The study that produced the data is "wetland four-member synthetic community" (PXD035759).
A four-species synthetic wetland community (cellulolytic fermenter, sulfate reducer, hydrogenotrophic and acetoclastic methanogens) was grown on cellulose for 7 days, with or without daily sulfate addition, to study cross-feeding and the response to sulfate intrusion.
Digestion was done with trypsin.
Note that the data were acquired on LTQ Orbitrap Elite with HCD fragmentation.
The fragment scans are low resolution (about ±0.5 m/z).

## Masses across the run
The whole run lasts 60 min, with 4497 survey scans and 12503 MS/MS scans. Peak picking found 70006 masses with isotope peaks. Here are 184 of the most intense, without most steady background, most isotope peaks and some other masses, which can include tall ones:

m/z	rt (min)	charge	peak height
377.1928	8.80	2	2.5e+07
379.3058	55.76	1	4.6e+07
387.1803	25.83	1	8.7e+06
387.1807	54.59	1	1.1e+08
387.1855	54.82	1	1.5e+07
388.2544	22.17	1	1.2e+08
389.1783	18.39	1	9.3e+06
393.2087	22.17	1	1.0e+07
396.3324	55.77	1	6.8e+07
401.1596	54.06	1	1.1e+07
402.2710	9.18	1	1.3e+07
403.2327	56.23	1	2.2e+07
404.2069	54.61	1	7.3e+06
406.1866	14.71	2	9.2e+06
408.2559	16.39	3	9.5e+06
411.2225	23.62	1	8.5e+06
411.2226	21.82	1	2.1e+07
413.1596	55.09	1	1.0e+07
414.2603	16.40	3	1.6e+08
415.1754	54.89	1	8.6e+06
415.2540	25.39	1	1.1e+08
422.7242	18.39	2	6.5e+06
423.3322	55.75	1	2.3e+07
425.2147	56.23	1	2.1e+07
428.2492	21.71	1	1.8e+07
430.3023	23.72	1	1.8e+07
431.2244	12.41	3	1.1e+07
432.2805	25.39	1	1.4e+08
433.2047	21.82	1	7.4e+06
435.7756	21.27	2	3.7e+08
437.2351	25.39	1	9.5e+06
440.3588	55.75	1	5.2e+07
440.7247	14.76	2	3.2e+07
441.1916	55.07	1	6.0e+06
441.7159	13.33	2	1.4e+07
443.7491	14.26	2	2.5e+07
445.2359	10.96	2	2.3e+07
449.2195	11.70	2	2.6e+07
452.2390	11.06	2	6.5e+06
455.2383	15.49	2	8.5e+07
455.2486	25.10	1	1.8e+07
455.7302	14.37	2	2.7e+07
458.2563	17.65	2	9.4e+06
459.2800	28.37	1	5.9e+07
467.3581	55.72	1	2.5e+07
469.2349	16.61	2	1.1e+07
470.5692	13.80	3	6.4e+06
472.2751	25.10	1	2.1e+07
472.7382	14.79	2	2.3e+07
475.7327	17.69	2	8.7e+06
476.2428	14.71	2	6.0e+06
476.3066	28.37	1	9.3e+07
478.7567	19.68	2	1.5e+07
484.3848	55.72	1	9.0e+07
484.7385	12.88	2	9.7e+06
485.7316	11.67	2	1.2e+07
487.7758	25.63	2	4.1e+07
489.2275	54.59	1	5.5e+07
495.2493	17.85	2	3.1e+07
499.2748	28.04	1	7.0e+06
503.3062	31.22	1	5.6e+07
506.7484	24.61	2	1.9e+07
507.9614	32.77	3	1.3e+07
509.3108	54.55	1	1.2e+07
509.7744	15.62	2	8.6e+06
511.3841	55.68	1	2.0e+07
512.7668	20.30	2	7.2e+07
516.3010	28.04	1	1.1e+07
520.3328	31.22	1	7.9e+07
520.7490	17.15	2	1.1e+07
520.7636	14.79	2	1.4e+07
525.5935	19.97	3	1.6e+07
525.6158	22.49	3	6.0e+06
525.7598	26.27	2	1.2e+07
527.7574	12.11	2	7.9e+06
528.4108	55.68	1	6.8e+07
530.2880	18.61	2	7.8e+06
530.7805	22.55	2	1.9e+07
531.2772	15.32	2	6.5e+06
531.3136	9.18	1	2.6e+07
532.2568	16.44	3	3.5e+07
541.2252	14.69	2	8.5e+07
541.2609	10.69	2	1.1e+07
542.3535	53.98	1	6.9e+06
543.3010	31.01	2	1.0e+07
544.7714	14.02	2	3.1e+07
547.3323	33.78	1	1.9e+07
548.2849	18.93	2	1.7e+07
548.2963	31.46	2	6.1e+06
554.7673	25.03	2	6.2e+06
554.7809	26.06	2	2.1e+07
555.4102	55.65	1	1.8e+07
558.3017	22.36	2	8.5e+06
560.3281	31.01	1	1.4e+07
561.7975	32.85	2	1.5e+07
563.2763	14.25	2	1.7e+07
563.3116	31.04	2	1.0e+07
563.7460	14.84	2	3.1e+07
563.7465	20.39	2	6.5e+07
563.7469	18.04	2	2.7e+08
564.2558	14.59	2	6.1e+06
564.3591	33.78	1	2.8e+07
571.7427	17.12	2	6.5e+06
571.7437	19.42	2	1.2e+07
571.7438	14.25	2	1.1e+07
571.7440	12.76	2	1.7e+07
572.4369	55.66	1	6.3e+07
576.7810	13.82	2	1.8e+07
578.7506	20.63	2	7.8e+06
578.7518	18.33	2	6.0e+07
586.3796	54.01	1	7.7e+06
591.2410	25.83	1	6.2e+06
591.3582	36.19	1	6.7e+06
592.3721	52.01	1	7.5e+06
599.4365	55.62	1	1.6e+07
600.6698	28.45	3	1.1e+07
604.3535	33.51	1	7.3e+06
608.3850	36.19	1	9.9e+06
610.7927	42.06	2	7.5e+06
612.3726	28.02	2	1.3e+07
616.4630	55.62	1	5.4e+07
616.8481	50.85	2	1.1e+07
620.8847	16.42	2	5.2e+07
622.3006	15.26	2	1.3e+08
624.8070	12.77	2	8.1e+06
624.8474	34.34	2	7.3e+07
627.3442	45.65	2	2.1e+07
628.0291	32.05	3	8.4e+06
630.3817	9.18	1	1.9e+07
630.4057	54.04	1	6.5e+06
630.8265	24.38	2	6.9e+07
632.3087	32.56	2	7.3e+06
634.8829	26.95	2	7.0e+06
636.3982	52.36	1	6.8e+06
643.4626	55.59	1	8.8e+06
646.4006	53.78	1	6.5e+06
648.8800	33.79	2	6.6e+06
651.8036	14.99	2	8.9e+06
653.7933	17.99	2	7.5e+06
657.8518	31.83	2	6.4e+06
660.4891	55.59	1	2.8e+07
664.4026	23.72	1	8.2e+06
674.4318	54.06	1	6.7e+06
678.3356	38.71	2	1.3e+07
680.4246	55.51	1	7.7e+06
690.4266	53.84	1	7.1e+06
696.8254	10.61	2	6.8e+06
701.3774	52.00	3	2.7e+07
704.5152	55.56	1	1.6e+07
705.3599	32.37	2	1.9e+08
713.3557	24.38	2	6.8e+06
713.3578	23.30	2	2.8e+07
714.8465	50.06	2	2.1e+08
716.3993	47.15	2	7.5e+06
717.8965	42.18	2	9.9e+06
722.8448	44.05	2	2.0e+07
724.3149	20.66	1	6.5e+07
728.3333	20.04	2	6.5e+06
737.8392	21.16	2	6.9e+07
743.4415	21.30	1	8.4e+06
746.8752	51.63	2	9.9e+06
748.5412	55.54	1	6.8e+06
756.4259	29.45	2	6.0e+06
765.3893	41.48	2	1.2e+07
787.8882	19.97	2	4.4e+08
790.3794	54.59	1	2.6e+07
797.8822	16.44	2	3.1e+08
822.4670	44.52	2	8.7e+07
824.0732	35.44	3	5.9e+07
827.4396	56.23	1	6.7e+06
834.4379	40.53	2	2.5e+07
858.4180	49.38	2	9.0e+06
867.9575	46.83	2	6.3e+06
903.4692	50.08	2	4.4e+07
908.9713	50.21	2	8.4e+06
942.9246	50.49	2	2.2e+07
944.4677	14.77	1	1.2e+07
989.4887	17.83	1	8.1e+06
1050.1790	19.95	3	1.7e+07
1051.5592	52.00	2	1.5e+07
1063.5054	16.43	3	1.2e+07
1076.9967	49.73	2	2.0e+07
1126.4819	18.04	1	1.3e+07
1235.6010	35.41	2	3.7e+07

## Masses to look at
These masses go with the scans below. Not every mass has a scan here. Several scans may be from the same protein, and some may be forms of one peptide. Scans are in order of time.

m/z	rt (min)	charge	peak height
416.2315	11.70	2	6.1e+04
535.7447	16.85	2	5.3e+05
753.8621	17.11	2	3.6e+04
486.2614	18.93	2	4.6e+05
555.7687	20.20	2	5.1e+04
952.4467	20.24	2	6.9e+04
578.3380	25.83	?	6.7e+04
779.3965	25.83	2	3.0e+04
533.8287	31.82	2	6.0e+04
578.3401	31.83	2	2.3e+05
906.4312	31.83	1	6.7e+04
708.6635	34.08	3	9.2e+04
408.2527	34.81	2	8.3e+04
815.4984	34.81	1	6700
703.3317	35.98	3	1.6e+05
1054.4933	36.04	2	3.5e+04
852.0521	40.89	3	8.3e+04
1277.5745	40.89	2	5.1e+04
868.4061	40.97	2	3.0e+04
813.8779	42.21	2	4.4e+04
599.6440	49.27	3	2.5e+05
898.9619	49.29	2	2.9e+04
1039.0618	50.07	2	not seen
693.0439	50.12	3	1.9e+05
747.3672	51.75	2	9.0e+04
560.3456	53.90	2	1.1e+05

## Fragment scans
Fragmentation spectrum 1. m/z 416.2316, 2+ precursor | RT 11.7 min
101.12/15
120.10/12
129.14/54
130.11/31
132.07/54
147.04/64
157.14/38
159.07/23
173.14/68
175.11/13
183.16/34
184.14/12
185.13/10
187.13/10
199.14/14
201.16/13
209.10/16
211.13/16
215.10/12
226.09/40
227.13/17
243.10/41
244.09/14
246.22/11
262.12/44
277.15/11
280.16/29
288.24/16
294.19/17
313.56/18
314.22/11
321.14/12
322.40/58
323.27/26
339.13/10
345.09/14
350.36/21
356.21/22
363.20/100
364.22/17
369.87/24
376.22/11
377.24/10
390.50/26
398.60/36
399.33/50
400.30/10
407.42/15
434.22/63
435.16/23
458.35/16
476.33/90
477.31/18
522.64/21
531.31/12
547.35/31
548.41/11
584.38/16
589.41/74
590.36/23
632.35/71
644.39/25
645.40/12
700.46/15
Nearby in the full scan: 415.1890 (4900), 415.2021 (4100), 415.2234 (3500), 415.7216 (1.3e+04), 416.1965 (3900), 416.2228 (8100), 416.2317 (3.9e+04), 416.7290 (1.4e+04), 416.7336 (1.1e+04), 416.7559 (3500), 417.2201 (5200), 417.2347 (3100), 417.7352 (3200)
Annotated peaks: y_1 (147.04), y_2 (262.12), y_3 (363.20), y_4 (476.33), y_5 (589.41), b_2 (243.10), b_3 (356.21), y_1-H2O (129.14), b_2-NH3 (226.09), b_3-NH3 (339.13), a_2 (215.10), p-H2O^2 (407.42), y_3 isotope (364.22), y_4 isotope (477.31), y_5 isotope (590.36)
Sequence: NQLITDK
ID confidence: 0.95
Not ruled out: none
Source protein: Hemerythrin-like metal-binding protein (Ccel_2484, B8I647)

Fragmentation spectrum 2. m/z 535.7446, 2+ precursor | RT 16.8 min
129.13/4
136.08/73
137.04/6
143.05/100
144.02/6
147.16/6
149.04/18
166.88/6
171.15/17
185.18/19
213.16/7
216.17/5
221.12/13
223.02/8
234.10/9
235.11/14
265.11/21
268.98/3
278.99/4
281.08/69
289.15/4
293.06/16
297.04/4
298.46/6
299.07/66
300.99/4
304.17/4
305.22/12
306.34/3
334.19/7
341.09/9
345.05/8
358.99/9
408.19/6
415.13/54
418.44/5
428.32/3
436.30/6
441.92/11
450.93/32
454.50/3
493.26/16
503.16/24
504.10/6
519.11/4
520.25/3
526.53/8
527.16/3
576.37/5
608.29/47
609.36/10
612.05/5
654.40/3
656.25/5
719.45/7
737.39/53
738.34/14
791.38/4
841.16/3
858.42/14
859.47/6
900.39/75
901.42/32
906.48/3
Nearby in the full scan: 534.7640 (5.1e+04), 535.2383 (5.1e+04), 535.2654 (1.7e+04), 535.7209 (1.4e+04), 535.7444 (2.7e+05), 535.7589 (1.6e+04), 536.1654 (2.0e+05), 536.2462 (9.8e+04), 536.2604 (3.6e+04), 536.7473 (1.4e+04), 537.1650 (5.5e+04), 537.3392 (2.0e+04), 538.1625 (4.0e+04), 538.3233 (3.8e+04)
Annotated peaks: y_1 (147.16), y_2 (234.10), y_3 (305.22), y_4 (436.30), y_5 (493.26), y_6 (608.29), y_7 (737.39), y_8 (900.39), y_8^2 (450.93), b_2 (171.15), b_3 (334.19), y_1-H2O (129.13), y_2-H2O (216.17), y_8-H2O^2 (441.92), b_9-H2O (906.48), a_2 (143.05), p-H2O^2 (526.53), imm Y (136.08), y_6 isotope (609.36), y_7 isotope (738.34), y_8 isotope (901.42)
Sequence: GIYEDGMASK
ID confidence: 0.99
Not ruled out: none
Source protein: Stage III sporulation protein AH (Ccel_1909, B8I3B4)

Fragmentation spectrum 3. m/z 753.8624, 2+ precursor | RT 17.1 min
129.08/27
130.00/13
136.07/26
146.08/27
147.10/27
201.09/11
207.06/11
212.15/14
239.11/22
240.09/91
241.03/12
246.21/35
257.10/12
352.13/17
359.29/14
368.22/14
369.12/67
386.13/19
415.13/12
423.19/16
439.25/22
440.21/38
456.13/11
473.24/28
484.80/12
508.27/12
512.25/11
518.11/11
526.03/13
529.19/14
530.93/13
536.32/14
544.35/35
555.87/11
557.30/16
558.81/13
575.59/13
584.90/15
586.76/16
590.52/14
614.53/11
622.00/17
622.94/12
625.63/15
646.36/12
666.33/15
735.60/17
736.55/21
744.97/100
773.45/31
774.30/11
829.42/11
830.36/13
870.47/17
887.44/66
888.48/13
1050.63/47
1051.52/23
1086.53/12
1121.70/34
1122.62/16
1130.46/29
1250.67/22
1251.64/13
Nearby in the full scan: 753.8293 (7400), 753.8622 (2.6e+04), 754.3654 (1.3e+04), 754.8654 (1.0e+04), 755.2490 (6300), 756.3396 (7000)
Annotated peaks: y_1 (147.10), y_2 (246.21), y_3 (359.29), y_4 (473.24), y_5 (544.35), y_7 (773.45), y_8 (887.44), y_9 (1050.63), y_9^2 (526.03), y_10 (1121.70), y_11 (1250.67), b_2 (257.10), b_3 (386.13), y_1-H2O (129.08), y_8-NH3 (870.47), b_2-H2O (239.11), b_2-NH3 (240.09), b_3-H2O (368.22), b_3-NH3 (369.12), b_4-H2O (439.25), b_4-NH3 (440.21), b_7-H2O (830.36), b_10-H2O (1130.46), p-H2O^2 (744.97), imm Y (136.07), y_7 isotope (774.30), y_8 isotope (888.48), y_9 isotope (1051.52), y_10 isotope (1122.62), y_11 isotope (1251.64)
Sequence: QQEAYNNDANIVK
ID confidence: 0.99
Not ruled out: none
Source protein: Metal dependent phosphohydrolase (Ccel_0575, B8I732)

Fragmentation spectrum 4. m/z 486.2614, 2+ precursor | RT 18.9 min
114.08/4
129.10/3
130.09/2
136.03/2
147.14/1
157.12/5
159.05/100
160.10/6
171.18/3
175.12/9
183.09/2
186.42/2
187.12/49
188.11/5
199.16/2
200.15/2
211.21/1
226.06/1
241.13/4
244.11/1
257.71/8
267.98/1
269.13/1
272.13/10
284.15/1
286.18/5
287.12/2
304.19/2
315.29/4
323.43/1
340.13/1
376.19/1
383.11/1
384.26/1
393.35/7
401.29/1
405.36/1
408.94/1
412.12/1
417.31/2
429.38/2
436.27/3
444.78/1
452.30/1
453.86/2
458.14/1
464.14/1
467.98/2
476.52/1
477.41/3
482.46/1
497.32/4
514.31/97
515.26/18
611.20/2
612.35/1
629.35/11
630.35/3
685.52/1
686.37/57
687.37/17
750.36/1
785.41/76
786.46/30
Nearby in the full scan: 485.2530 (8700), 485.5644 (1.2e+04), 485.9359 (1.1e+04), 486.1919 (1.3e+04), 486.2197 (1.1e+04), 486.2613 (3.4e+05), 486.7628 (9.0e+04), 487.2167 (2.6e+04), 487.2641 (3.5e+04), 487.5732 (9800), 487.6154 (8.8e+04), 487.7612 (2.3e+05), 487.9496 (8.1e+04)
Annotated peaks: y_1 (175.12), y_4 (514.31), y_4^2 (257.71), y_5 (629.35), y_6 (686.37), y_7 (785.41), y_7^2 (393.35), b_2 (187.12), y_1-H2O (157.12), y_4-NH3 (497.32), a_2 (159.05), p-H2O^2 (477.41), y_4 isotope (515.26), y_5 isotope (630.35), y_6 isotope (687.37), y_7 isotope (786.46)
Sequence: SVVGDPIER
ID confidence: 0.99
Not ruled out: none
Source protein: Hydro-lyase, Fe-S type, tartrate/fumarate subfamily, alpha subunit (Ccel_2422, B8I5L6)

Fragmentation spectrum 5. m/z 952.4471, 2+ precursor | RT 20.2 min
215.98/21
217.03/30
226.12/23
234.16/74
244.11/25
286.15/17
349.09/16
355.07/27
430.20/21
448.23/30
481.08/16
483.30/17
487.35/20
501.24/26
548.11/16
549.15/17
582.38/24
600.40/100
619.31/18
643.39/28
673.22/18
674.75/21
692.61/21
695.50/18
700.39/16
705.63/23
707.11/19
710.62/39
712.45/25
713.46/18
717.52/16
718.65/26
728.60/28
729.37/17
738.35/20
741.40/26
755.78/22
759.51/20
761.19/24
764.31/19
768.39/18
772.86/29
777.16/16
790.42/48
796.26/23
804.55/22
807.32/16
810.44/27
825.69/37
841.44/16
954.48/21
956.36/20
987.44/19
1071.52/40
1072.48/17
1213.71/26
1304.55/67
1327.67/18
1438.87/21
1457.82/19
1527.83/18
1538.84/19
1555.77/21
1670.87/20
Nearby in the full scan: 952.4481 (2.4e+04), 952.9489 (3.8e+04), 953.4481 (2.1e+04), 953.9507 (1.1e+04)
Annotated peaks: y_2 (234.16), y_3 (349.09), y_4 (448.23), y_12 (1304.55), b_5 (487.35), b_6 (600.40), b_8 (825.69), b_9 (954.48), b_12 (1213.71), b_13 (1327.67), b_15 (1555.77), b_16 (1670.87), y_4-H2O (430.20), b_6-H2O (582.38), b_15-NH3 (1538.84), a_15 (1527.83)
Sequence: VSKGDLPQETSANEVDSQ
ID confidence: 0.99
Not ruled out: none
Source protein: Transcription antitermination protein NusB (nusB, B8I3B0)

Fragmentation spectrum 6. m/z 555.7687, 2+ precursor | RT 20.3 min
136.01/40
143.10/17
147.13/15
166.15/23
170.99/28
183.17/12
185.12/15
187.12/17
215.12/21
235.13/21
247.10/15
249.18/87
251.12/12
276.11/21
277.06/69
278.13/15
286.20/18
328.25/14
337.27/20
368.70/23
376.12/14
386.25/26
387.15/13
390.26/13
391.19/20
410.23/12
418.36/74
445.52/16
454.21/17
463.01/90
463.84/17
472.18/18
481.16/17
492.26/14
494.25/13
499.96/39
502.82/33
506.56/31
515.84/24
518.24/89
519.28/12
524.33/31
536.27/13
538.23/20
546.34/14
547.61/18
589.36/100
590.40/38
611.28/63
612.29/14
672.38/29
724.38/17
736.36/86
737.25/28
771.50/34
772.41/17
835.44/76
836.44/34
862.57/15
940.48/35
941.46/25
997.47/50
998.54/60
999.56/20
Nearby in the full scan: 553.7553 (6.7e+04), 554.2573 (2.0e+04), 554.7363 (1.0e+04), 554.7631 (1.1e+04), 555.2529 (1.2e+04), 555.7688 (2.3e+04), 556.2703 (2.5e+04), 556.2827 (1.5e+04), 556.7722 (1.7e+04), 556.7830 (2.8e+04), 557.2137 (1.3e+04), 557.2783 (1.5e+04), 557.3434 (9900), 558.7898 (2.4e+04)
Annotated peaks: y_1 (147.13), y_2 (276.11), y_3 (391.19), y_5 (611.28), y_6 (724.38), y_8 (940.48), y_9 (997.47), b_2 (170.99), b_3 (286.20), b_8 (835.44), y_4-H2O (536.27), a_2 (143.10), imm Y (136.01), y_5 isotope (612.29), b_8 isotope (836.44), y_8 isotope (941.46)
Sequence: LGDTLGYDEK
ID confidence: 0.99
Not ruled out: none
Source protein: RNA polymerase, sigma 28 subunit, Sig B/F/G subfamily (Ccel_0400, B8I5W8)

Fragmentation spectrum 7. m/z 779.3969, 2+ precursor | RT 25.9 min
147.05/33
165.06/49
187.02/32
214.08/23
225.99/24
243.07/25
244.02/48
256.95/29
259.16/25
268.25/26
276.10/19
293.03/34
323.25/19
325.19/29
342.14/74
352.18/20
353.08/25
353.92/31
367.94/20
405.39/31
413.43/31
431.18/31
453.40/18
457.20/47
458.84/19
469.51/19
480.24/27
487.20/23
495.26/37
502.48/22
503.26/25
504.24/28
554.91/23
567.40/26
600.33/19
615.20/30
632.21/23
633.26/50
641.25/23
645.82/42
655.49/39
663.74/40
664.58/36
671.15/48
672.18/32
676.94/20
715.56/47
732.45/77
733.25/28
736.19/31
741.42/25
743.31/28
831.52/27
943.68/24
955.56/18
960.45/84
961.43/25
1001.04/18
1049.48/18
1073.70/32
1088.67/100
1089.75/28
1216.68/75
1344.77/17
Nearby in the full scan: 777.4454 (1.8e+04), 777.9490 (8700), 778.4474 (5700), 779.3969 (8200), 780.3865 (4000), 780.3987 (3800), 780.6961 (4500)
Annotated peaks: y_2 (276.10), y_4 (504.24), y_5 (633.26), y_6 (732.45), y_7 (831.52), y_8 (960.45), y_9 (1088.67), y_10 (1216.68), y_11 (1344.77), b_2 (214.08), b_3 (342.14), y_2-NH3 (259.16), y_4-NH3 (487.20), b_3-NH3 (325.19), b_4-NH3 (453.40), y_6 isotope (733.25), y_8 isotope (961.43), y_9 isotope (1089.75)
Sequence: VNQQQQ(deam)VVEEVTR
ID confidence: 0.90
Not ruled out: VNQQQ(deam)QVVEEVTR - 0.05
Too few site-determining ions to place the modification firmly.
Source protein: Biosynthetic arginine decarboxylase (speA, B8HZX7)

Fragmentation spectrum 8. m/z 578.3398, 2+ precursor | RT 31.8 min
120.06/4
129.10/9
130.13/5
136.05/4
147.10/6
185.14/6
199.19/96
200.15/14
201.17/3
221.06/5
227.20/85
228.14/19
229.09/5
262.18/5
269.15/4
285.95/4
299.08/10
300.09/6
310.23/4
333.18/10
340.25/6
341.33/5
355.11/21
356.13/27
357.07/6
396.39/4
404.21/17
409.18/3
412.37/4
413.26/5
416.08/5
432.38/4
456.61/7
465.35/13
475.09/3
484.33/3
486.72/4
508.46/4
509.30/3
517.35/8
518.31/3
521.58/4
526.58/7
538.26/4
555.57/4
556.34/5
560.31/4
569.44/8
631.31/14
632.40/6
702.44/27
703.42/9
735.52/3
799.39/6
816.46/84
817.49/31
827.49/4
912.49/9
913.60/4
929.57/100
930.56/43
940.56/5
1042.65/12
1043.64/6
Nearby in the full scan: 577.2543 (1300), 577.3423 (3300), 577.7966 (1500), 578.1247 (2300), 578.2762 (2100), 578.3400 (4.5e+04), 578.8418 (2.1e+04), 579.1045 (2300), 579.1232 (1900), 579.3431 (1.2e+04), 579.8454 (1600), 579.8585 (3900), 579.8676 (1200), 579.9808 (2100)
Annotated peaks: y_1 (147.10), y_2 (262.18), y_3 (333.18), y_4 (404.21), y_5 (517.35), y_6 (631.31), y_7 (702.44), y_8 (816.46), y_9 (929.57), y_9^2 (465.35), y_10 (1042.65), b_2 (227.20), b_3 (340.25), y_1-H2O (129.10), y_8-NH3 (799.39), y_9-NH3 (912.49), b_7-NH3 (735.52), a_2 (199.19), p-H2O^2 (569.44), y_5 isotope (518.31), y_6 isotope (632.40), y_7 isotope (703.42), y_8 isotope (817.49), y_9-NH3 isotope (913.60), y_9 isotope (930.56), y_10 isotope (1043.64)
Sequence: LLINANLAADK
ID confidence: 0.99
Not ruled out: none
Source protein: Hydro-lyase, Fe-S type, tartrate/fumarate subfamily, alpha subunit (Ccel_2422, B8I5L6)

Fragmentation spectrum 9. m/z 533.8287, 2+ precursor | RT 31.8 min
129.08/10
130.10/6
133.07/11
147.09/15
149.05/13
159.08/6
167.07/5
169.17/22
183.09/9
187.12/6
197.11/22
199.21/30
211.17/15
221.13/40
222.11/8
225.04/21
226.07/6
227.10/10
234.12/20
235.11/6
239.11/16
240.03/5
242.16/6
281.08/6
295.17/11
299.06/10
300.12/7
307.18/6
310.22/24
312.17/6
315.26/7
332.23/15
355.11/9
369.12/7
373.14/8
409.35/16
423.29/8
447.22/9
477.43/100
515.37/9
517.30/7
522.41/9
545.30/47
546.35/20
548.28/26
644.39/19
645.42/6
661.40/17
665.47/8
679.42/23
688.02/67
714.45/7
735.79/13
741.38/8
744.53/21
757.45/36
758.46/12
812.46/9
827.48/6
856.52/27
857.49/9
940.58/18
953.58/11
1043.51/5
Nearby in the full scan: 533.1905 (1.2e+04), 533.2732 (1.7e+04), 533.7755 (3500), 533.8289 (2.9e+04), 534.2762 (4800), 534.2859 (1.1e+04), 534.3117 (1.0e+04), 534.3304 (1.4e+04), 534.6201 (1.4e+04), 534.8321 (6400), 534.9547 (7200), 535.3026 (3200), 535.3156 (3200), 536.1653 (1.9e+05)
Annotated peaks: y_1 (147.09), y_2 (234.12), y_5 (545.30), y_6 (644.39), y_7 (757.45), y_8 (856.52), y_9 (953.58), y_9^2 (477.43), b_2 (211.17), b_3 (310.22), b_4 (423.29), b_5 (522.41), y_1-H2O (129.08), y_3-NH3 (332.23), a_2 (183.09), y_5 isotope (546.35), y_6 isotope (645.42), y_7 isotope (758.46), y_8 isotope (857.49)
Sequence: IPVLVPVDSK
ID confidence: 0.99
Not ruled out: none
Source protein: Isoleucine--tRNA ligase (ileS, B8I360)

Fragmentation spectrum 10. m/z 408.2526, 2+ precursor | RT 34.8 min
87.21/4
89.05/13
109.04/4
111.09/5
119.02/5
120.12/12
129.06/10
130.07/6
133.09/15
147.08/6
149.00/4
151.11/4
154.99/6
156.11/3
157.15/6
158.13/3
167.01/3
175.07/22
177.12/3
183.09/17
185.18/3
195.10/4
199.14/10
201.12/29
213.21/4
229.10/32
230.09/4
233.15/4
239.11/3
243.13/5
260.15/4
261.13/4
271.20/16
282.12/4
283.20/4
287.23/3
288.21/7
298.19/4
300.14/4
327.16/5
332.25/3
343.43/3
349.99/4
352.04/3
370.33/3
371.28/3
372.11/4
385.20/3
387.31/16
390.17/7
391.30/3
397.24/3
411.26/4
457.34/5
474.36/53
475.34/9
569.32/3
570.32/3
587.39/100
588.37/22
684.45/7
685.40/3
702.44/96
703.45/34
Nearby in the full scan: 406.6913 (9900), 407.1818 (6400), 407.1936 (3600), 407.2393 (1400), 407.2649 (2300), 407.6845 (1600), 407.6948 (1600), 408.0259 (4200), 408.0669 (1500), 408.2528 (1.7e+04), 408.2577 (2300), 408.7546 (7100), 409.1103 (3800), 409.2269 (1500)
Annotated peaks: y_1 (175.07), y_2 (288.21), y_3 (387.31), y_4 (474.36), y_5 (587.39), y_6 (702.44), b_2 (229.10), y_1-H2O (157.15), y_2-NH3 (271.20), y_6-H2O (684.45), b_4-H2O (411.26), a_2 (201.12), y_4 isotope (475.34), y_5 isotope (588.37), y_6 isotope (703.45)
Sequence: IDLSVLR
ID confidence: 0.99
Not ruled out: none
Source protein: Transcription antitermination protein NusB (nusB, B8I3B0)

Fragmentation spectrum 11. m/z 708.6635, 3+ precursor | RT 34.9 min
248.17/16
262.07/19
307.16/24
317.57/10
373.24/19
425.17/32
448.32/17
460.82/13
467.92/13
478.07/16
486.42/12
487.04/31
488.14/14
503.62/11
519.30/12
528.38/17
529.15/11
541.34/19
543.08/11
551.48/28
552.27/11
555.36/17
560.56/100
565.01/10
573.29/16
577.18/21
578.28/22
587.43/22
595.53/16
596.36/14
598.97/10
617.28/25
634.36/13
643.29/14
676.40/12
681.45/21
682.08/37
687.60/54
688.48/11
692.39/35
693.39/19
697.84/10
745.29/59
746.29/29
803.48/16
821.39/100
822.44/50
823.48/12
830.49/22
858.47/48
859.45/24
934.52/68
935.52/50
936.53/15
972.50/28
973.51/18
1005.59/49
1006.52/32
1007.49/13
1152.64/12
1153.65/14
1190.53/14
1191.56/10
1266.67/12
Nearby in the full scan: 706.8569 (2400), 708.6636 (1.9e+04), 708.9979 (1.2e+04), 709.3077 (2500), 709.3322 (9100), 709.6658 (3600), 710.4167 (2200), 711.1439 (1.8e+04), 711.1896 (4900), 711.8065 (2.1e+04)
Annotated peaks: y_2 (248.17), y_4 (448.32), y_6 (692.39), y_7 (821.39), y_8 (934.52), y_8^2 (467.92), y_9 (1005.59), y_9^2 (503.62), y_10 (1152.64), y_11 (1266.67), b_3 (373.24), b_5 (617.28), b_6 (745.29), b_7 (858.47), b_8 (972.50), b_8^2 (487.04), b_9^2 (560.56), b_10 (1190.53), b_9-H2O^2 (551.48), b_11-H2O^2 (643.29), y_6 isotope (693.39), b_6 isotope (746.29), y_7 isotope (822.44), b_7 isotope (859.45), y_8 isotope (935.52), b_8 isotope (973.51), y_9 isotope (1006.52), b_10 isotope (1191.56)
Sequence: TDRDEQINM(ox)ALEDESLTK
ID confidence: 0.99
Not ruled out: none
Source protein: Transcription antitermination protein NusB (nusB, B8I3B0)

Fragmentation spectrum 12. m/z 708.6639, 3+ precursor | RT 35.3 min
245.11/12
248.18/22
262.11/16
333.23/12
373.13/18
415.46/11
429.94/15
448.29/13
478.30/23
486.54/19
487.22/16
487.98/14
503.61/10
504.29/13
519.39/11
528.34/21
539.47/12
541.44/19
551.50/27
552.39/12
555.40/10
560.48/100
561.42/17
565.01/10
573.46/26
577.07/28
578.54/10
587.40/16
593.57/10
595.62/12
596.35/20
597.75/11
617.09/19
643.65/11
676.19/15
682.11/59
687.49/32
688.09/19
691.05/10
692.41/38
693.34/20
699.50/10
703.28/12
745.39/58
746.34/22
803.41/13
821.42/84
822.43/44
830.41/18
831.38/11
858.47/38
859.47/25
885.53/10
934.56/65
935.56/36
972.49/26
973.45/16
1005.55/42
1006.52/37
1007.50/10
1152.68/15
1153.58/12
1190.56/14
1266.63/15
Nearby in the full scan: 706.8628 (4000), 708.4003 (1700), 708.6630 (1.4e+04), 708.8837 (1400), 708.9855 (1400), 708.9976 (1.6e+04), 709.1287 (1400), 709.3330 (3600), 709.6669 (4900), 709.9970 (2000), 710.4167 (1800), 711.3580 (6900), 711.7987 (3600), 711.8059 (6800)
The same precursor as scan 11 and at about the same time. The peaks in common include that scan's y_4, y_6, y_7, y_8, y_9, y_9^2, y_10 and y_11.
Annotated peaks: y_2 (248.18), y_4 (448.29), y_6 (692.41), y_7 (821.42), y_8 (934.56), y_9 (1005.55), y_9^2 (503.61), y_10 (1152.68), y_10^2 (577.07), y_11 (1266.63), b_6 (745.39), b_7 (858.47), b_7^2 (429.94), b_8 (972.49), b_9^2 (560.48), b_10 (1190.56), y_7-H2O (803.41), b_9-H2O^2 (551.50), b_3 or b_6^2 (373.13), y_6 isotope (693.34), b_6 isotope (746.34), y_7 isotope (822.43), b_7 isotope (859.47), y_8 isotope (935.56), b_8 isotope (973.45), y_10 isotope (1153.58)
Sequence: TDRDEQINM(ox)ALEDESLTK
ID confidence: 0.99
Not ruled out: none
Source protein: Transcription antitermination protein NusB (nusB, B8I3B0)

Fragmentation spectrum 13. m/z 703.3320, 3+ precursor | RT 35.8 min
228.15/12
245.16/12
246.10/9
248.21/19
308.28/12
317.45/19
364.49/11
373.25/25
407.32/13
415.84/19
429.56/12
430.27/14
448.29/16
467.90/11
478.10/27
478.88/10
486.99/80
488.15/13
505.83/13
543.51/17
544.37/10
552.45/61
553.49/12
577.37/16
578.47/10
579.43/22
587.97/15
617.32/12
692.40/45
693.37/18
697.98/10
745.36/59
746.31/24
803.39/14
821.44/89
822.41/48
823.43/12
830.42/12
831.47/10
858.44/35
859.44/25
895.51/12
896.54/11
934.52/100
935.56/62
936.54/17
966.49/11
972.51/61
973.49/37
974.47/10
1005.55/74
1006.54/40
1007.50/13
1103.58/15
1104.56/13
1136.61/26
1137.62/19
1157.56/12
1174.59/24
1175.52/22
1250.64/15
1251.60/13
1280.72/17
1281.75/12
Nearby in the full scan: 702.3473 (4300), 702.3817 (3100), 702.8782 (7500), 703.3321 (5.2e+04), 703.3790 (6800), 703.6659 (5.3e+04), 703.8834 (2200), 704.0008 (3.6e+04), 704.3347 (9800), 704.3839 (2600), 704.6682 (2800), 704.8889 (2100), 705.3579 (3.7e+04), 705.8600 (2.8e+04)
Against scan 11, the neutral mass is about 15.99 Da lighter. Shared peaks include that scan's b_8^2, y_2, y_4, y_6, y_7, y_8, y_8^2 and y_9. Shifted by that mass, divided by the ion's charge: scan 11's b_9^2 to 552.45, b_10 to 1174.59, y_10 to 1136.61, y_11 to 1250.64.
Annotated peaks: y_2 (248.21), y_4 (448.29), y_5 (577.37), y_6 (692.40), y_7 (821.44), y_8 (934.52), y_8^2 (467.90), y_9 (1005.55), y_10 (1136.61), y_11 (1250.64), b_3 (373.25), b_5 (617.32), b_6 (745.36), b_7 (858.44), b_8 (972.51), b_8^2 (486.99), b_9 (1103.58), b_9^2 (552.45), b_10 (1174.59), b_10^2 (587.97), y_7-H2O (803.39), b_9-H2O^2 (543.51), a_7 (830.42), y_6 isotope (693.37), b_6 isotope (746.31), y_7 isotope (822.41), y_8 isotope (935.56), b_8 isotope (973.49), y_9 isotope (1006.54), b_9 isotope (1104.56), y_10 isotope (1137.62), b_10 isotope (1175.52), y_11 isotope (1251.60)
Sequence: TDRDEQINMALEDESLTK
ID confidence: 0.99
Not ruled out: none
Source protein: Transcription antitermination protein NusB (nusB, B8I3B0)

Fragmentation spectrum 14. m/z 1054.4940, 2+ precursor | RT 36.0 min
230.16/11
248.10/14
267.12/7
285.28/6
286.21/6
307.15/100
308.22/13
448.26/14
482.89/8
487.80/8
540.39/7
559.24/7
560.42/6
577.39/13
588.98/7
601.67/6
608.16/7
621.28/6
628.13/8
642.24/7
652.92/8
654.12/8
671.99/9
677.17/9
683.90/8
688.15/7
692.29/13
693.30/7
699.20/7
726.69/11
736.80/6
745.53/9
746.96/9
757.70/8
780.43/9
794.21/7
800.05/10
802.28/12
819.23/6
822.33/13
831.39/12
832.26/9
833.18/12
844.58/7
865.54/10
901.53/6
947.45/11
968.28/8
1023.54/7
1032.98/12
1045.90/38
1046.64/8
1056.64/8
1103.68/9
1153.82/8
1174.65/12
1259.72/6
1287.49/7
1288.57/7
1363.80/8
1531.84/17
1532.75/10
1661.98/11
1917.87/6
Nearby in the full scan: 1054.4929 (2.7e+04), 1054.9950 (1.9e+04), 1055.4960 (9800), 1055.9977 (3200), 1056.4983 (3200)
The same neutral mass as scan 13, in a different charge state and at about the same time. Shared peaks include scan 13's b_6, b_9, b_10, y_2, y_4, y_5 and y_6.
Annotated peaks: y_2 (248.10), y_4 (448.26), y_5 (577.39), y_6 (692.29), y_12 (1363.80), b_6 (745.53), b_9 (1103.68), b_10 (1174.65), b_11 (1287.49), b_13 (1531.84), y_2-H2O (230.16), y_5-H2O (559.24), a_11 (1259.72), p-H2O^2 (1045.90), y_6 isotope (693.30), b_11 isotope (1288.57), b_13 isotope (1532.75)
Sequence: TDRDEQINMALEDESLTK
ID confidence: 0.99
Not ruled out: none
Source protein: Transcription antitermination protein NusB (nusB, B8I3B0)

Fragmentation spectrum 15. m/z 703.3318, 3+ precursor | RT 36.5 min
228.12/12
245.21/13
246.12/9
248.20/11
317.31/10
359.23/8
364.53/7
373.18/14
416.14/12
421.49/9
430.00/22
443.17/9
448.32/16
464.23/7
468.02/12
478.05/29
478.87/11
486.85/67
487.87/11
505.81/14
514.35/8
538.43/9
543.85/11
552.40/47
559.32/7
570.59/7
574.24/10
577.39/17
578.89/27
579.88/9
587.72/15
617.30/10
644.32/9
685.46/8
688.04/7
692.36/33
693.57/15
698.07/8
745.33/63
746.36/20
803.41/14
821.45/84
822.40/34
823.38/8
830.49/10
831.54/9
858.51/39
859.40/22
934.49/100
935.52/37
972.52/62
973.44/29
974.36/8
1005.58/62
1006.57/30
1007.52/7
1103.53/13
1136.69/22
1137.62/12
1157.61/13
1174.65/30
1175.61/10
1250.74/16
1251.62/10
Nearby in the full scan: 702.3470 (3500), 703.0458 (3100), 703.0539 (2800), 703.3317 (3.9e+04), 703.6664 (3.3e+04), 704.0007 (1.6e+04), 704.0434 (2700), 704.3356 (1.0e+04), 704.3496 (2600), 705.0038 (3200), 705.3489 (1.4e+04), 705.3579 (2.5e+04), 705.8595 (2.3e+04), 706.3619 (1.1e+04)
Same neutral mass as scan 14, at another charge. Shared peaks include scan 14's b_6, b_9, b_10, y_2, y_4, y_5 and y_6.
Annotated peaks: y_2 (248.20), y_4 (448.32), y_5 (577.39), y_6 (692.36), y_7 (821.45), y_8 (934.49), y_8^2 (468.02), y_9 (1005.58), y_10 (1136.69), y_11 (1250.74), b_5 (617.30), b_6 (745.33), b_7 (858.51), b_7^2 (430.00), b_8 (972.52), b_8^2 (486.85), b_9 (1103.53), b_9^2 (552.40), b_10 (1174.65), b_10^2 (587.72), b_11^2 (644.32), y_5-H2O (559.32), y_7-H2O (803.41), b_10-H2O^2 (578.89), a_7 (830.49), b_3 or b_6^2 (373.18), y_7 isotope (822.40), b_7 isotope (859.40), y_8 isotope (935.52), b_8 isotope (973.44), y_9 isotope (1006.57), y_10 isotope (1137.62), b_10 isotope (1175.61), y_11 isotope (1251.62)
Sequence: TDRDEQINMALEDESLTK
ID confidence: 0.99
Not ruled out: none
Source protein: Transcription antitermination protein NusB (nusB, B8I3B0)

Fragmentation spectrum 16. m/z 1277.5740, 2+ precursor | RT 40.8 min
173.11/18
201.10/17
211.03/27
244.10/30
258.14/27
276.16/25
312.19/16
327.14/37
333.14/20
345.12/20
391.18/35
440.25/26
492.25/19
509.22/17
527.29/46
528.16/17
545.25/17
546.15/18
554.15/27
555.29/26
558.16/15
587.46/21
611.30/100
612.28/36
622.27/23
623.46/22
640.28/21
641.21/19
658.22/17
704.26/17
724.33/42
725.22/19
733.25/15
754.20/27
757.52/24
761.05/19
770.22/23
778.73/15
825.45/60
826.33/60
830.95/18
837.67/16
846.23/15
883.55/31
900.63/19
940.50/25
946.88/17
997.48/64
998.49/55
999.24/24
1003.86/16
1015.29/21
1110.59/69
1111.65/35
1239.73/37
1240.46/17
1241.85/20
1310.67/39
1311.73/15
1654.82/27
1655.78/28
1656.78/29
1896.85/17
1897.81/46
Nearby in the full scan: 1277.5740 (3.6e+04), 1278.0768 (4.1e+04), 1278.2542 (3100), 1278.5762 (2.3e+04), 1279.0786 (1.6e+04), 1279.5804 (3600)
Against scan 6, the neutral mass is about 1443.61 Da heavier. The peaks in common include scan 6's y_2, y_3, y_5, y_6, y_8 and y_9.
Annotated peaks: y_2 (276.16), y_3 (391.18), y_4 (554.15), y_5 (611.30), y_6 (724.33), y_7 (825.45), y_8 (940.50), y_9 (997.48), y_10 (1110.59), y_11 (1239.73), y_12 (1310.67), y_15 (1654.82), y_17 (1896.85), b_2 (201.10), b_5 (545.25), b_8 (900.63), y_2-H2O (258.14), b_5-H2O (527.29), b_6-H2O (640.28), b_8-NH3 (883.55), a_2 (173.11), b_5-H2O isotope (528.16), y_5 isotope (612.28), y_6 isotope (725.22), y_10 isotope (1111.65), y_12 isotope (1311.73), y_15 isotope (1655.78)
Sequence: SLDQTINQDNDAELGDTLGYDEK
ID confidence: 0.99
Not ruled out: none
Source protein: RNA polymerase, sigma 28 subunit, Sig B/F/G subfamily (Ccel_0400, B8I5W8)

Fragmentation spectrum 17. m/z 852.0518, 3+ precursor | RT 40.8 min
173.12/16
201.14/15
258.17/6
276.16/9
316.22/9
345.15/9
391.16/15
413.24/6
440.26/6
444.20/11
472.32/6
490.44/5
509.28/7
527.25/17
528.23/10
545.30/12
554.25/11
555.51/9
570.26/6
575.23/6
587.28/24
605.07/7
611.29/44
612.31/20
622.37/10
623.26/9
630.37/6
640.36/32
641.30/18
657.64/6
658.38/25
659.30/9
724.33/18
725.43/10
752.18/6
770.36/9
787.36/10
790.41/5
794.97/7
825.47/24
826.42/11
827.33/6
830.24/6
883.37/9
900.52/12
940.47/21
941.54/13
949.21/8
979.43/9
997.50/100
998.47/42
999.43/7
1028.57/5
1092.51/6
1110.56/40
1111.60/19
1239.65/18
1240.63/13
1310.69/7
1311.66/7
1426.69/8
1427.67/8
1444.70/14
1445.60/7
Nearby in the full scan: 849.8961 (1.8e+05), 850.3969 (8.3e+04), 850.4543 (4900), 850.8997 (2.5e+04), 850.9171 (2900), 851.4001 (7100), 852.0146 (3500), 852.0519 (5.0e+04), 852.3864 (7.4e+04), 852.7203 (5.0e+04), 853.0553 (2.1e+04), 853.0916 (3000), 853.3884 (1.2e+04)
The same neutral mass as scan 16, in a different charge state and at about the same time. Recurring here: that scan's y_5, y_6, y_7, y_8, y_9, y_10, y_11 and y_12.
Annotated peaks: y_2 (276.16), y_3 (391.16), y_4 (554.25), y_5 (611.29), y_6 (724.33), y_7 (825.47), y_7^2 (413.24), y_8 (940.47), y_9 (997.50), y_10 (1110.56), y_11 (1239.65), y_12 (1310.69), y_17^2 (949.21), b_2 (201.14), b_3 (316.22), b_4 (444.20), b_5 (545.30), b_6 (658.38), b_8 (900.52), b_13 (1444.70), y_2-H2O (258.17), y_9-H2O (979.43), y_10-H2O (1092.51), b_5-H2O (527.25), b_6-H2O (640.36), b_13-H2O (1426.69), a_2 (173.12), a_6 (630.37), y_14^2 or b_14-H2O^2 (770.36), y_5 isotope (612.31), b_6 isotope (659.30), y_6 isotope (725.43), y_7 isotope (826.42), y_8 isotope (941.54), y_9 isotope (998.47), y_10 isotope (1111.60), y_11 isotope (1240.63), y_12 isotope (1311.66), b_13-H2O isotope (1427.67), b_13 isotope (1445.60)
Sequence: SLDQTINQDNDAELGDTLGYDEK
ID confidence: 0.99
Not ruled out: none
Source protein: RNA polymerase, sigma 28 subunit, Sig B/F/G subfamily (Ccel_0400, B8I5W8)

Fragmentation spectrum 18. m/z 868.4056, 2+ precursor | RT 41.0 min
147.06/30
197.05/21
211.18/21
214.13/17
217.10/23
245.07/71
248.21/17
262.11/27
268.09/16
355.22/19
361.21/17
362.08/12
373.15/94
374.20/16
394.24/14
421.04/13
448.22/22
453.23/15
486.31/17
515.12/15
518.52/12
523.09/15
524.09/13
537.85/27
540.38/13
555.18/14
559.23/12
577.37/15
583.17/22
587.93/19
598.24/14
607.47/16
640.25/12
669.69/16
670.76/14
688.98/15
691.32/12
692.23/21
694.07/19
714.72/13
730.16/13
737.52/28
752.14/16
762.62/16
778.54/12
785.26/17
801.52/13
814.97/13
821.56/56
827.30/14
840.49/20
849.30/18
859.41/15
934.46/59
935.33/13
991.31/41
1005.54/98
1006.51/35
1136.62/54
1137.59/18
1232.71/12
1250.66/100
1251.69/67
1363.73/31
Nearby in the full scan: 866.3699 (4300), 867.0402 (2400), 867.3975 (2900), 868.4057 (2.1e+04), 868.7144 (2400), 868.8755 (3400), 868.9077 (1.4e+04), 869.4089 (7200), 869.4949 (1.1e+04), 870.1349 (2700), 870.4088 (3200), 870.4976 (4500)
Relative to scan 14, the neutral mass is about 372.18 Da lighter. The peaks in common include that scan's y_2, y_4, y_5, y_6 and y_12. Shifted by that mass: that scan's b_6 to 373.15 (b_3 here).
Annotated peaks: y_1 (147.06), y_2 (248.21), y_3 (361.21), y_4 (448.22), y_5 (577.37), y_6 (692.23), y_7 (821.56), y_8 (934.46), y_9 (1005.54), y_10 (1136.62), y_11 (1250.66), y_12 (1363.73), b_2 (245.07), b_3 (373.15), b_4 (486.31), b_3-H2O (355.22), b_5-NH3 (583.17), b_7-NH3 (785.26), a_2 (217.10), p-H2O^2 (859.41), b_3 isotope (374.20), y_8 isotope (935.33), y_9 isotope (1006.51), y_10 isotope (1137.59), y_11 isotope (1251.69)
Sequence: DEQINMALEDESLTK
ID confidence: 0.99
Not ruled out: none
Source protein: Transcription antitermination protein NusB (nusB, B8I3B0)

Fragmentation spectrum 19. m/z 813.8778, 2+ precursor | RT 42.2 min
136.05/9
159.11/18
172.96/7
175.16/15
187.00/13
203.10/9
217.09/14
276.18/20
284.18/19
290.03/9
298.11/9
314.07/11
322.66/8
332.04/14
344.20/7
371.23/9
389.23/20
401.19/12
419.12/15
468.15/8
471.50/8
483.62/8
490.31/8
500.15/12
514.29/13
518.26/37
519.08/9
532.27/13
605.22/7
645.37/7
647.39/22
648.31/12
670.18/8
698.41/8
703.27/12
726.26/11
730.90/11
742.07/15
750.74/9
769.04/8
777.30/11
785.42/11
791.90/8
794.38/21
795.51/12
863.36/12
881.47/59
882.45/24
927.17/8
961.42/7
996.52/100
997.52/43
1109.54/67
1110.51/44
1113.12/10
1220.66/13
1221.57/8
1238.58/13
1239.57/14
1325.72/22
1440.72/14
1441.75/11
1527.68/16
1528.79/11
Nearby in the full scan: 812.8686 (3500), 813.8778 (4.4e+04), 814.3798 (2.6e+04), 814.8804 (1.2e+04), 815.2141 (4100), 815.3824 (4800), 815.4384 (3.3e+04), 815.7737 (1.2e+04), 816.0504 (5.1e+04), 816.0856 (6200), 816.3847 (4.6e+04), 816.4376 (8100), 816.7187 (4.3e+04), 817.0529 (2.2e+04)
Annotated peaks: y_1 (175.16), y_2 (276.18), y_5 (647.39), y_6 (794.38), y_7 (881.47), y_8 (996.52), y_9 (1109.54), y_11 (1325.72), y_12 (1440.72), y_13 (1527.68), b_3-H2O (284.18), b_4-H2O (371.23), b_5-H2O (500.15), a_2 (159.11), b_4 or y_3 (389.23), b_5 or y_4 (518.26), b_11 or y_10 (1238.58), y_5 isotope (648.31), y_6 isotope (795.51), y_7 isotope (882.45), y_8 isotope (997.52), y_9 isotope (1110.51), y_12 isotope (1441.75), y_13 isotope (1528.79)
Sequence: VSDSELDSFEEITR
ID confidence: 0.99
Not ruled out: none
Source protein: Metal dependent phosphohydrolase (Ccel_0575, B8I732)

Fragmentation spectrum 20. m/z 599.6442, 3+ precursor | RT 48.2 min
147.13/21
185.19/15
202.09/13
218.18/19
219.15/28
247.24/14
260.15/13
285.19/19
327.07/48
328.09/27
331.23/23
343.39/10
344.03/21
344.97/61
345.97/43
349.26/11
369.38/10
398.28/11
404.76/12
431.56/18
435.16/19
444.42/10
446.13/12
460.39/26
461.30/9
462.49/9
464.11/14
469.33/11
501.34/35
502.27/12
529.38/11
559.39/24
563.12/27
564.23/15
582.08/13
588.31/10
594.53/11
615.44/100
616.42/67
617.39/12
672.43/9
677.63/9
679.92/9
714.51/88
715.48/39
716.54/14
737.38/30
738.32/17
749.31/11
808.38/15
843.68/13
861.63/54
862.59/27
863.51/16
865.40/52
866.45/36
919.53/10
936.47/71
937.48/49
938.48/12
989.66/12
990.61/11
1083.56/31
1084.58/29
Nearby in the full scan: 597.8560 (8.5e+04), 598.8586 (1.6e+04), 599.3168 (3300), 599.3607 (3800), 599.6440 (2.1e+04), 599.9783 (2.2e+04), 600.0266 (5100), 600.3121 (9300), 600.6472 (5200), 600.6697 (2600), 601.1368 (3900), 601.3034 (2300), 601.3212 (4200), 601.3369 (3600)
Annotated peaks: y_1 (147.13), y_2 (218.18), y_3 (331.23), y_4 (444.42), y_5 (501.34), y_6 (615.44), y_7 (714.51), y_8 (861.63), y_8^2 (431.56), y_10 (989.66), y_12^2 (588.31), b_4^2 (247.24), b_6 (737.38), b_6^2 (369.38), b_7 (808.38), b_7^2 (404.76), b_8 (865.40), b_9 (936.47), b_10 (1083.56), b_13^2 (677.63), y_5 isotope (502.27), y_7 isotope (715.48), b_6 isotope (738.32), y_8 isotope (862.59), b_8 isotope (866.45), b_9 isotope (937.48)
Sequence: KYSNEDAGAFVNGLLAK
ID confidence: 0.99
Not ruled out: none
Source protein: Transcription antitermination protein NusB (nusB, B8I3B0)

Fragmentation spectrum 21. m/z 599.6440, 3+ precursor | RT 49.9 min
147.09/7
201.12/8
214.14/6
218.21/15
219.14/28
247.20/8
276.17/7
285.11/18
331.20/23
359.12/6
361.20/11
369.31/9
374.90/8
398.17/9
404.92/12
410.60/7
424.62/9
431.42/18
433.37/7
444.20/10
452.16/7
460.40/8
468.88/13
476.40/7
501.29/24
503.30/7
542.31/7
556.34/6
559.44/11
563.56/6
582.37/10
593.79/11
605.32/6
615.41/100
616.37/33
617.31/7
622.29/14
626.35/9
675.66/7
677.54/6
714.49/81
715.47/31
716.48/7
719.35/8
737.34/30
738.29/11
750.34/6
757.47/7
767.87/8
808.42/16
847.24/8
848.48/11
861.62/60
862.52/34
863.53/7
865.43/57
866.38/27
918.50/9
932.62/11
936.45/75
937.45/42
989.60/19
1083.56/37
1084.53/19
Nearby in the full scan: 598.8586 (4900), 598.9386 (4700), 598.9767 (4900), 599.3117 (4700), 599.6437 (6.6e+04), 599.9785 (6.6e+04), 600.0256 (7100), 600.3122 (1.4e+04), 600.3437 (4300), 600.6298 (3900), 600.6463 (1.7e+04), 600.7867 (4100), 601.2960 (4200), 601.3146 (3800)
Same precursor as scan 20, but 2 min later. Shared peaks include scan 20's y_2, y_3, y_5, y_6, y_7, y_8, y_8^2 and y_10.
Annotated peaks: y_1 (147.09), y_2 (218.21), y_3 (331.20), y_5 (501.29), y_6 (615.41), y_7 (714.49), y_8 (861.62), y_8^2 (431.42), y_9 (932.62), y_10 (989.60), b_4^2 (247.20), b_5 (622.29), b_6 (737.34), b_6^2 (369.31), b_7 (808.42), b_7^2 (404.92), b_8 (865.43), b_8^2 (433.37), b_9 (936.45), b_9^2 (468.88), b_10 (1083.56), b_10^2 (542.31), b_13^2 (677.54), y_2-NH3 (201.12), b_3-H2O (361.20), b_5-NH3 (605.32), b_6-H2O (719.35), p-H2O^3 (593.79), y_6 isotope (616.37), y_7 isotope (715.47), b_6 isotope (738.29), y_8 isotope (862.52), b_8 isotope (866.38), b_9 isotope (937.45), b_10 isotope (1084.53)
Sequence: KYSNEDAGAFVNGLLAK
ID confidence: 0.99
Not ruled out: none
Source protein: Transcription antitermination protein NusB (nusB, B8I3B0)

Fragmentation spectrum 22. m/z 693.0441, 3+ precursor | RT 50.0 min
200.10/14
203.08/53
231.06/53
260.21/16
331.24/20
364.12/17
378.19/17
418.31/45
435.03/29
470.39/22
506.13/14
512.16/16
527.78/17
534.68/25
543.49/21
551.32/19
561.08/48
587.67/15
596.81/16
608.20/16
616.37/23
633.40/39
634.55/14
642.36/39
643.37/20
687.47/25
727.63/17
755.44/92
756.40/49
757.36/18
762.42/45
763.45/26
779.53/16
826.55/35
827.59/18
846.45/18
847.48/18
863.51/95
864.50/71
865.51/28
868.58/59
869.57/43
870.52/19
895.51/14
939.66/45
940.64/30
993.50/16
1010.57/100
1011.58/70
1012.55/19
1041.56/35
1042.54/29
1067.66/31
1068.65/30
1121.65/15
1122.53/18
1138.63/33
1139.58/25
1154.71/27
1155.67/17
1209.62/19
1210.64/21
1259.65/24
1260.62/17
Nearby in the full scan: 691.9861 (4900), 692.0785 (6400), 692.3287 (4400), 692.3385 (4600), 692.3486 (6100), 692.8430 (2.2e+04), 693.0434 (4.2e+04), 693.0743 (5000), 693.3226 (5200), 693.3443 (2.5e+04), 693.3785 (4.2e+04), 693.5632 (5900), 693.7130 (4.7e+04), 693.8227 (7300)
Annotated peaks: y_2 (260.21), y_3 (331.24), y_4 (418.31), y_6 (633.40), y_7 (762.42), y_8 (863.51), y_9 (1010.57), y_9^2 (506.13), y_10 (1138.63), y_11 (1209.62), b_6 (642.36), b_7 (755.44), b_7^2 (378.19), b_8 (868.58), b_8^2 (435.03), b_9 (939.66), b_9^2 (470.39), b_10 (1067.66), b_10^2 (534.68), b_11^2 (608.20), y_6-NH3 (616.37), y_8-NH3 (846.45), y_9-NH3 (993.50), p-H2O^3 (687.47), y_6 isotope (634.55), b_6 isotope (643.37), b_7 isotope (756.40), y_7 isotope (763.45), b_9 isotope (940.64), y_9 isotope (1011.58), y_10 isotope (1139.58)
Sequence: LDKGEVLLAQFTENTSAIK
ID confidence: 0.99
Not ruled out: none
Source protein: Transcription attenuation protein MtrB (Ccel_1460, B8I1Y8)

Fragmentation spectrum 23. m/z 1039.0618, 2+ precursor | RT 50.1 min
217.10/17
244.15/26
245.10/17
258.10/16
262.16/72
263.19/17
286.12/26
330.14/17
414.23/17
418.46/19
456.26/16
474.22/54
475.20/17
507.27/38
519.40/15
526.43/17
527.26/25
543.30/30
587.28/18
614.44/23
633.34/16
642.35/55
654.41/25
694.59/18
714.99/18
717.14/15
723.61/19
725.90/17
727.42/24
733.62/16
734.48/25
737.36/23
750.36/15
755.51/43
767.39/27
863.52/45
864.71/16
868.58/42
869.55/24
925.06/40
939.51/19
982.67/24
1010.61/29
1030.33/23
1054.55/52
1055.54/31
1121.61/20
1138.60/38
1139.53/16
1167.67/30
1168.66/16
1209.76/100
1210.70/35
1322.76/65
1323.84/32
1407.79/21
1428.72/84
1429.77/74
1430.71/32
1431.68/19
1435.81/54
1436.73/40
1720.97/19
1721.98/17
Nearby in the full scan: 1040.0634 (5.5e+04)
The same neutral mass as scan 22, in a different charge state and at about the same time. Recurring here: that scan's b_8, b_9, y_4, y_6, y_8, y_9, y_10 and y_11.
Annotated peaks: y_4 (418.46), y_5 (519.40), y_6 (633.34), y_8 (863.52), y_9 (1010.61), y_10 (1138.60), y_11 (1209.76), y_12 (1322.76), y_13 (1435.81), y_16 (1720.97), y_17^2 (925.06), y_18^2 (982.67), b_4 (414.23), b_5 (543.30), b_6 (642.35), b_7 (755.51), b_8 (868.58), b_9 (939.51), y_10-NH3 (1121.61), b_5-NH3 (526.43), b_7-H2O (737.36), a_6 (614.44), a_7 (727.42), p-H2O^2 (1030.33), y_8 isotope (864.71), b_8 isotope (869.55), y_10 isotope (1139.53), y_11 isotope (1210.70), y_12 isotope (1323.84), y_13 isotope (1436.73), y_16 isotope (1721.98)
Sequence: LDKGEVLLAQFTENTSAIK
ID confidence: 0.99
Not ruled out: none
Source protein: Transcription attenuation protein MtrB (Ccel_1460, B8I1Y8)

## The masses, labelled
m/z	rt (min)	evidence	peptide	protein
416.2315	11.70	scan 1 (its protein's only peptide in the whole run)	NQLITDK	Hemerythrin-like metal-binding protein (B8I647) (rests on one peptide)
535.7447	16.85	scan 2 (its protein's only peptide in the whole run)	GIYEDGMASK	Stage III sporulation protein AH (B8I3B4) (rests on one peptide)
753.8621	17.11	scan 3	QQEAYNNDANIVK	Metal dependent phosphohydrolase (B8I732)
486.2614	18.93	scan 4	SVVGDPIER	Hydro-lyase, Fe-S type, tartrate/fumarate subfamily, alpha subunit (B8I5L6)
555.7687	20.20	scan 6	LGDTLGYDEK	RNA polymerase, sigma 28 subunit, Sig B/F/G subfamily (B8I5W8)
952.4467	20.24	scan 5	VSKGDLPQETSANEVDSQ	nusB
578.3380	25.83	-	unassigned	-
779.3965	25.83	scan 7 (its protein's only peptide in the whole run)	VNQQQQ(deam)VVEEVTR (site uncertain)	speA (rests on one peptide)
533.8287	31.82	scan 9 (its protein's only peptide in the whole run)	IPVLVPVDSK	ileS (rests on one peptide)
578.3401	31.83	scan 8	LLINANLAADK	Hydro-lyase, Fe-S type, tartrate/fumarate subfamily, alpha subunit (B8I5L6)
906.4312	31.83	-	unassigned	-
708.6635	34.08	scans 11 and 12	TDRDEQINM(ox)ALEDESLTK	nusB
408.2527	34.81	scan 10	IDLSVLR	nusB
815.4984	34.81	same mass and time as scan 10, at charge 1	IDLSVLR	nusB
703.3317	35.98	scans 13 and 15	TDRDEQINMALEDESLTK	nusB
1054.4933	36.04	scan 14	TDRDEQINMALEDESLTK	nusB
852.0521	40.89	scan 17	SLDQTINQDNDAELGDTLGYDEK	RNA polymerase, sigma 28 subunit, Sig B/F/G subfamily (B8I5W8)
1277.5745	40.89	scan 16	SLDQTINQDNDAELGDTLGYDEK	RNA polymerase, sigma 28 subunit, Sig B/F/G subfamily (B8I5W8)
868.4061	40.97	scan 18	DEQINMALEDESLTK	nusB
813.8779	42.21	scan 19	VSDSELDSFEEITR	Metal dependent phosphohydrolase (B8I732)
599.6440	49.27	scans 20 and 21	KYSNEDAGAFVNGLLAK	nusB
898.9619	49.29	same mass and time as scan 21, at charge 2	KYSNEDAGAFVNGLLAK	nusB
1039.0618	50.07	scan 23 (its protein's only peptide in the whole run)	LDKGEVLLAQFTENTSAIK	Transcription attenuation protein MtrB (B8I1Y8) (rests on one peptide)
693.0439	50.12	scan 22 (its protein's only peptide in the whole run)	LDKGEVLLAQFTENTSAIK	Transcription attenuation protein MtrB (B8I1Y8) (rests on one peptide)
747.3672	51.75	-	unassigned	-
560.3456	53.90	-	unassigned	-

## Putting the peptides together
- Scans 3 and 19: 2 peptides of Metal dependent phosphohydrolase (Ccel_0575, B8I732). These scans cover residues 167-180 and 244-256 of its 745 residues.
- Scans 4 and 8: 2 peptides of Hydro-lyase, Fe-S type, tartrate/fumarate subfamily, alpha subunit (Ccel_2422, B8I5L6). These scans cover residues 51-61 and 109-117 of its 280 residues.
- Scans 5, 10, 11, 12, 13, 14, 15, 18, 20 and 21: 5 peptides of Transcription antitermination protein NusB (nusB, B8I3B0). These scans cover residues 22-39, 78-84 and 111-145 of its 145 residues.
- Scans 6, 16 and 17: 2 peptides of RNA polymerase, sigma 28 subunit, Sig B/F/G subfamily (Ccel_0400, B8I5W8). These scans cover residues 161-183 of its 249 residues.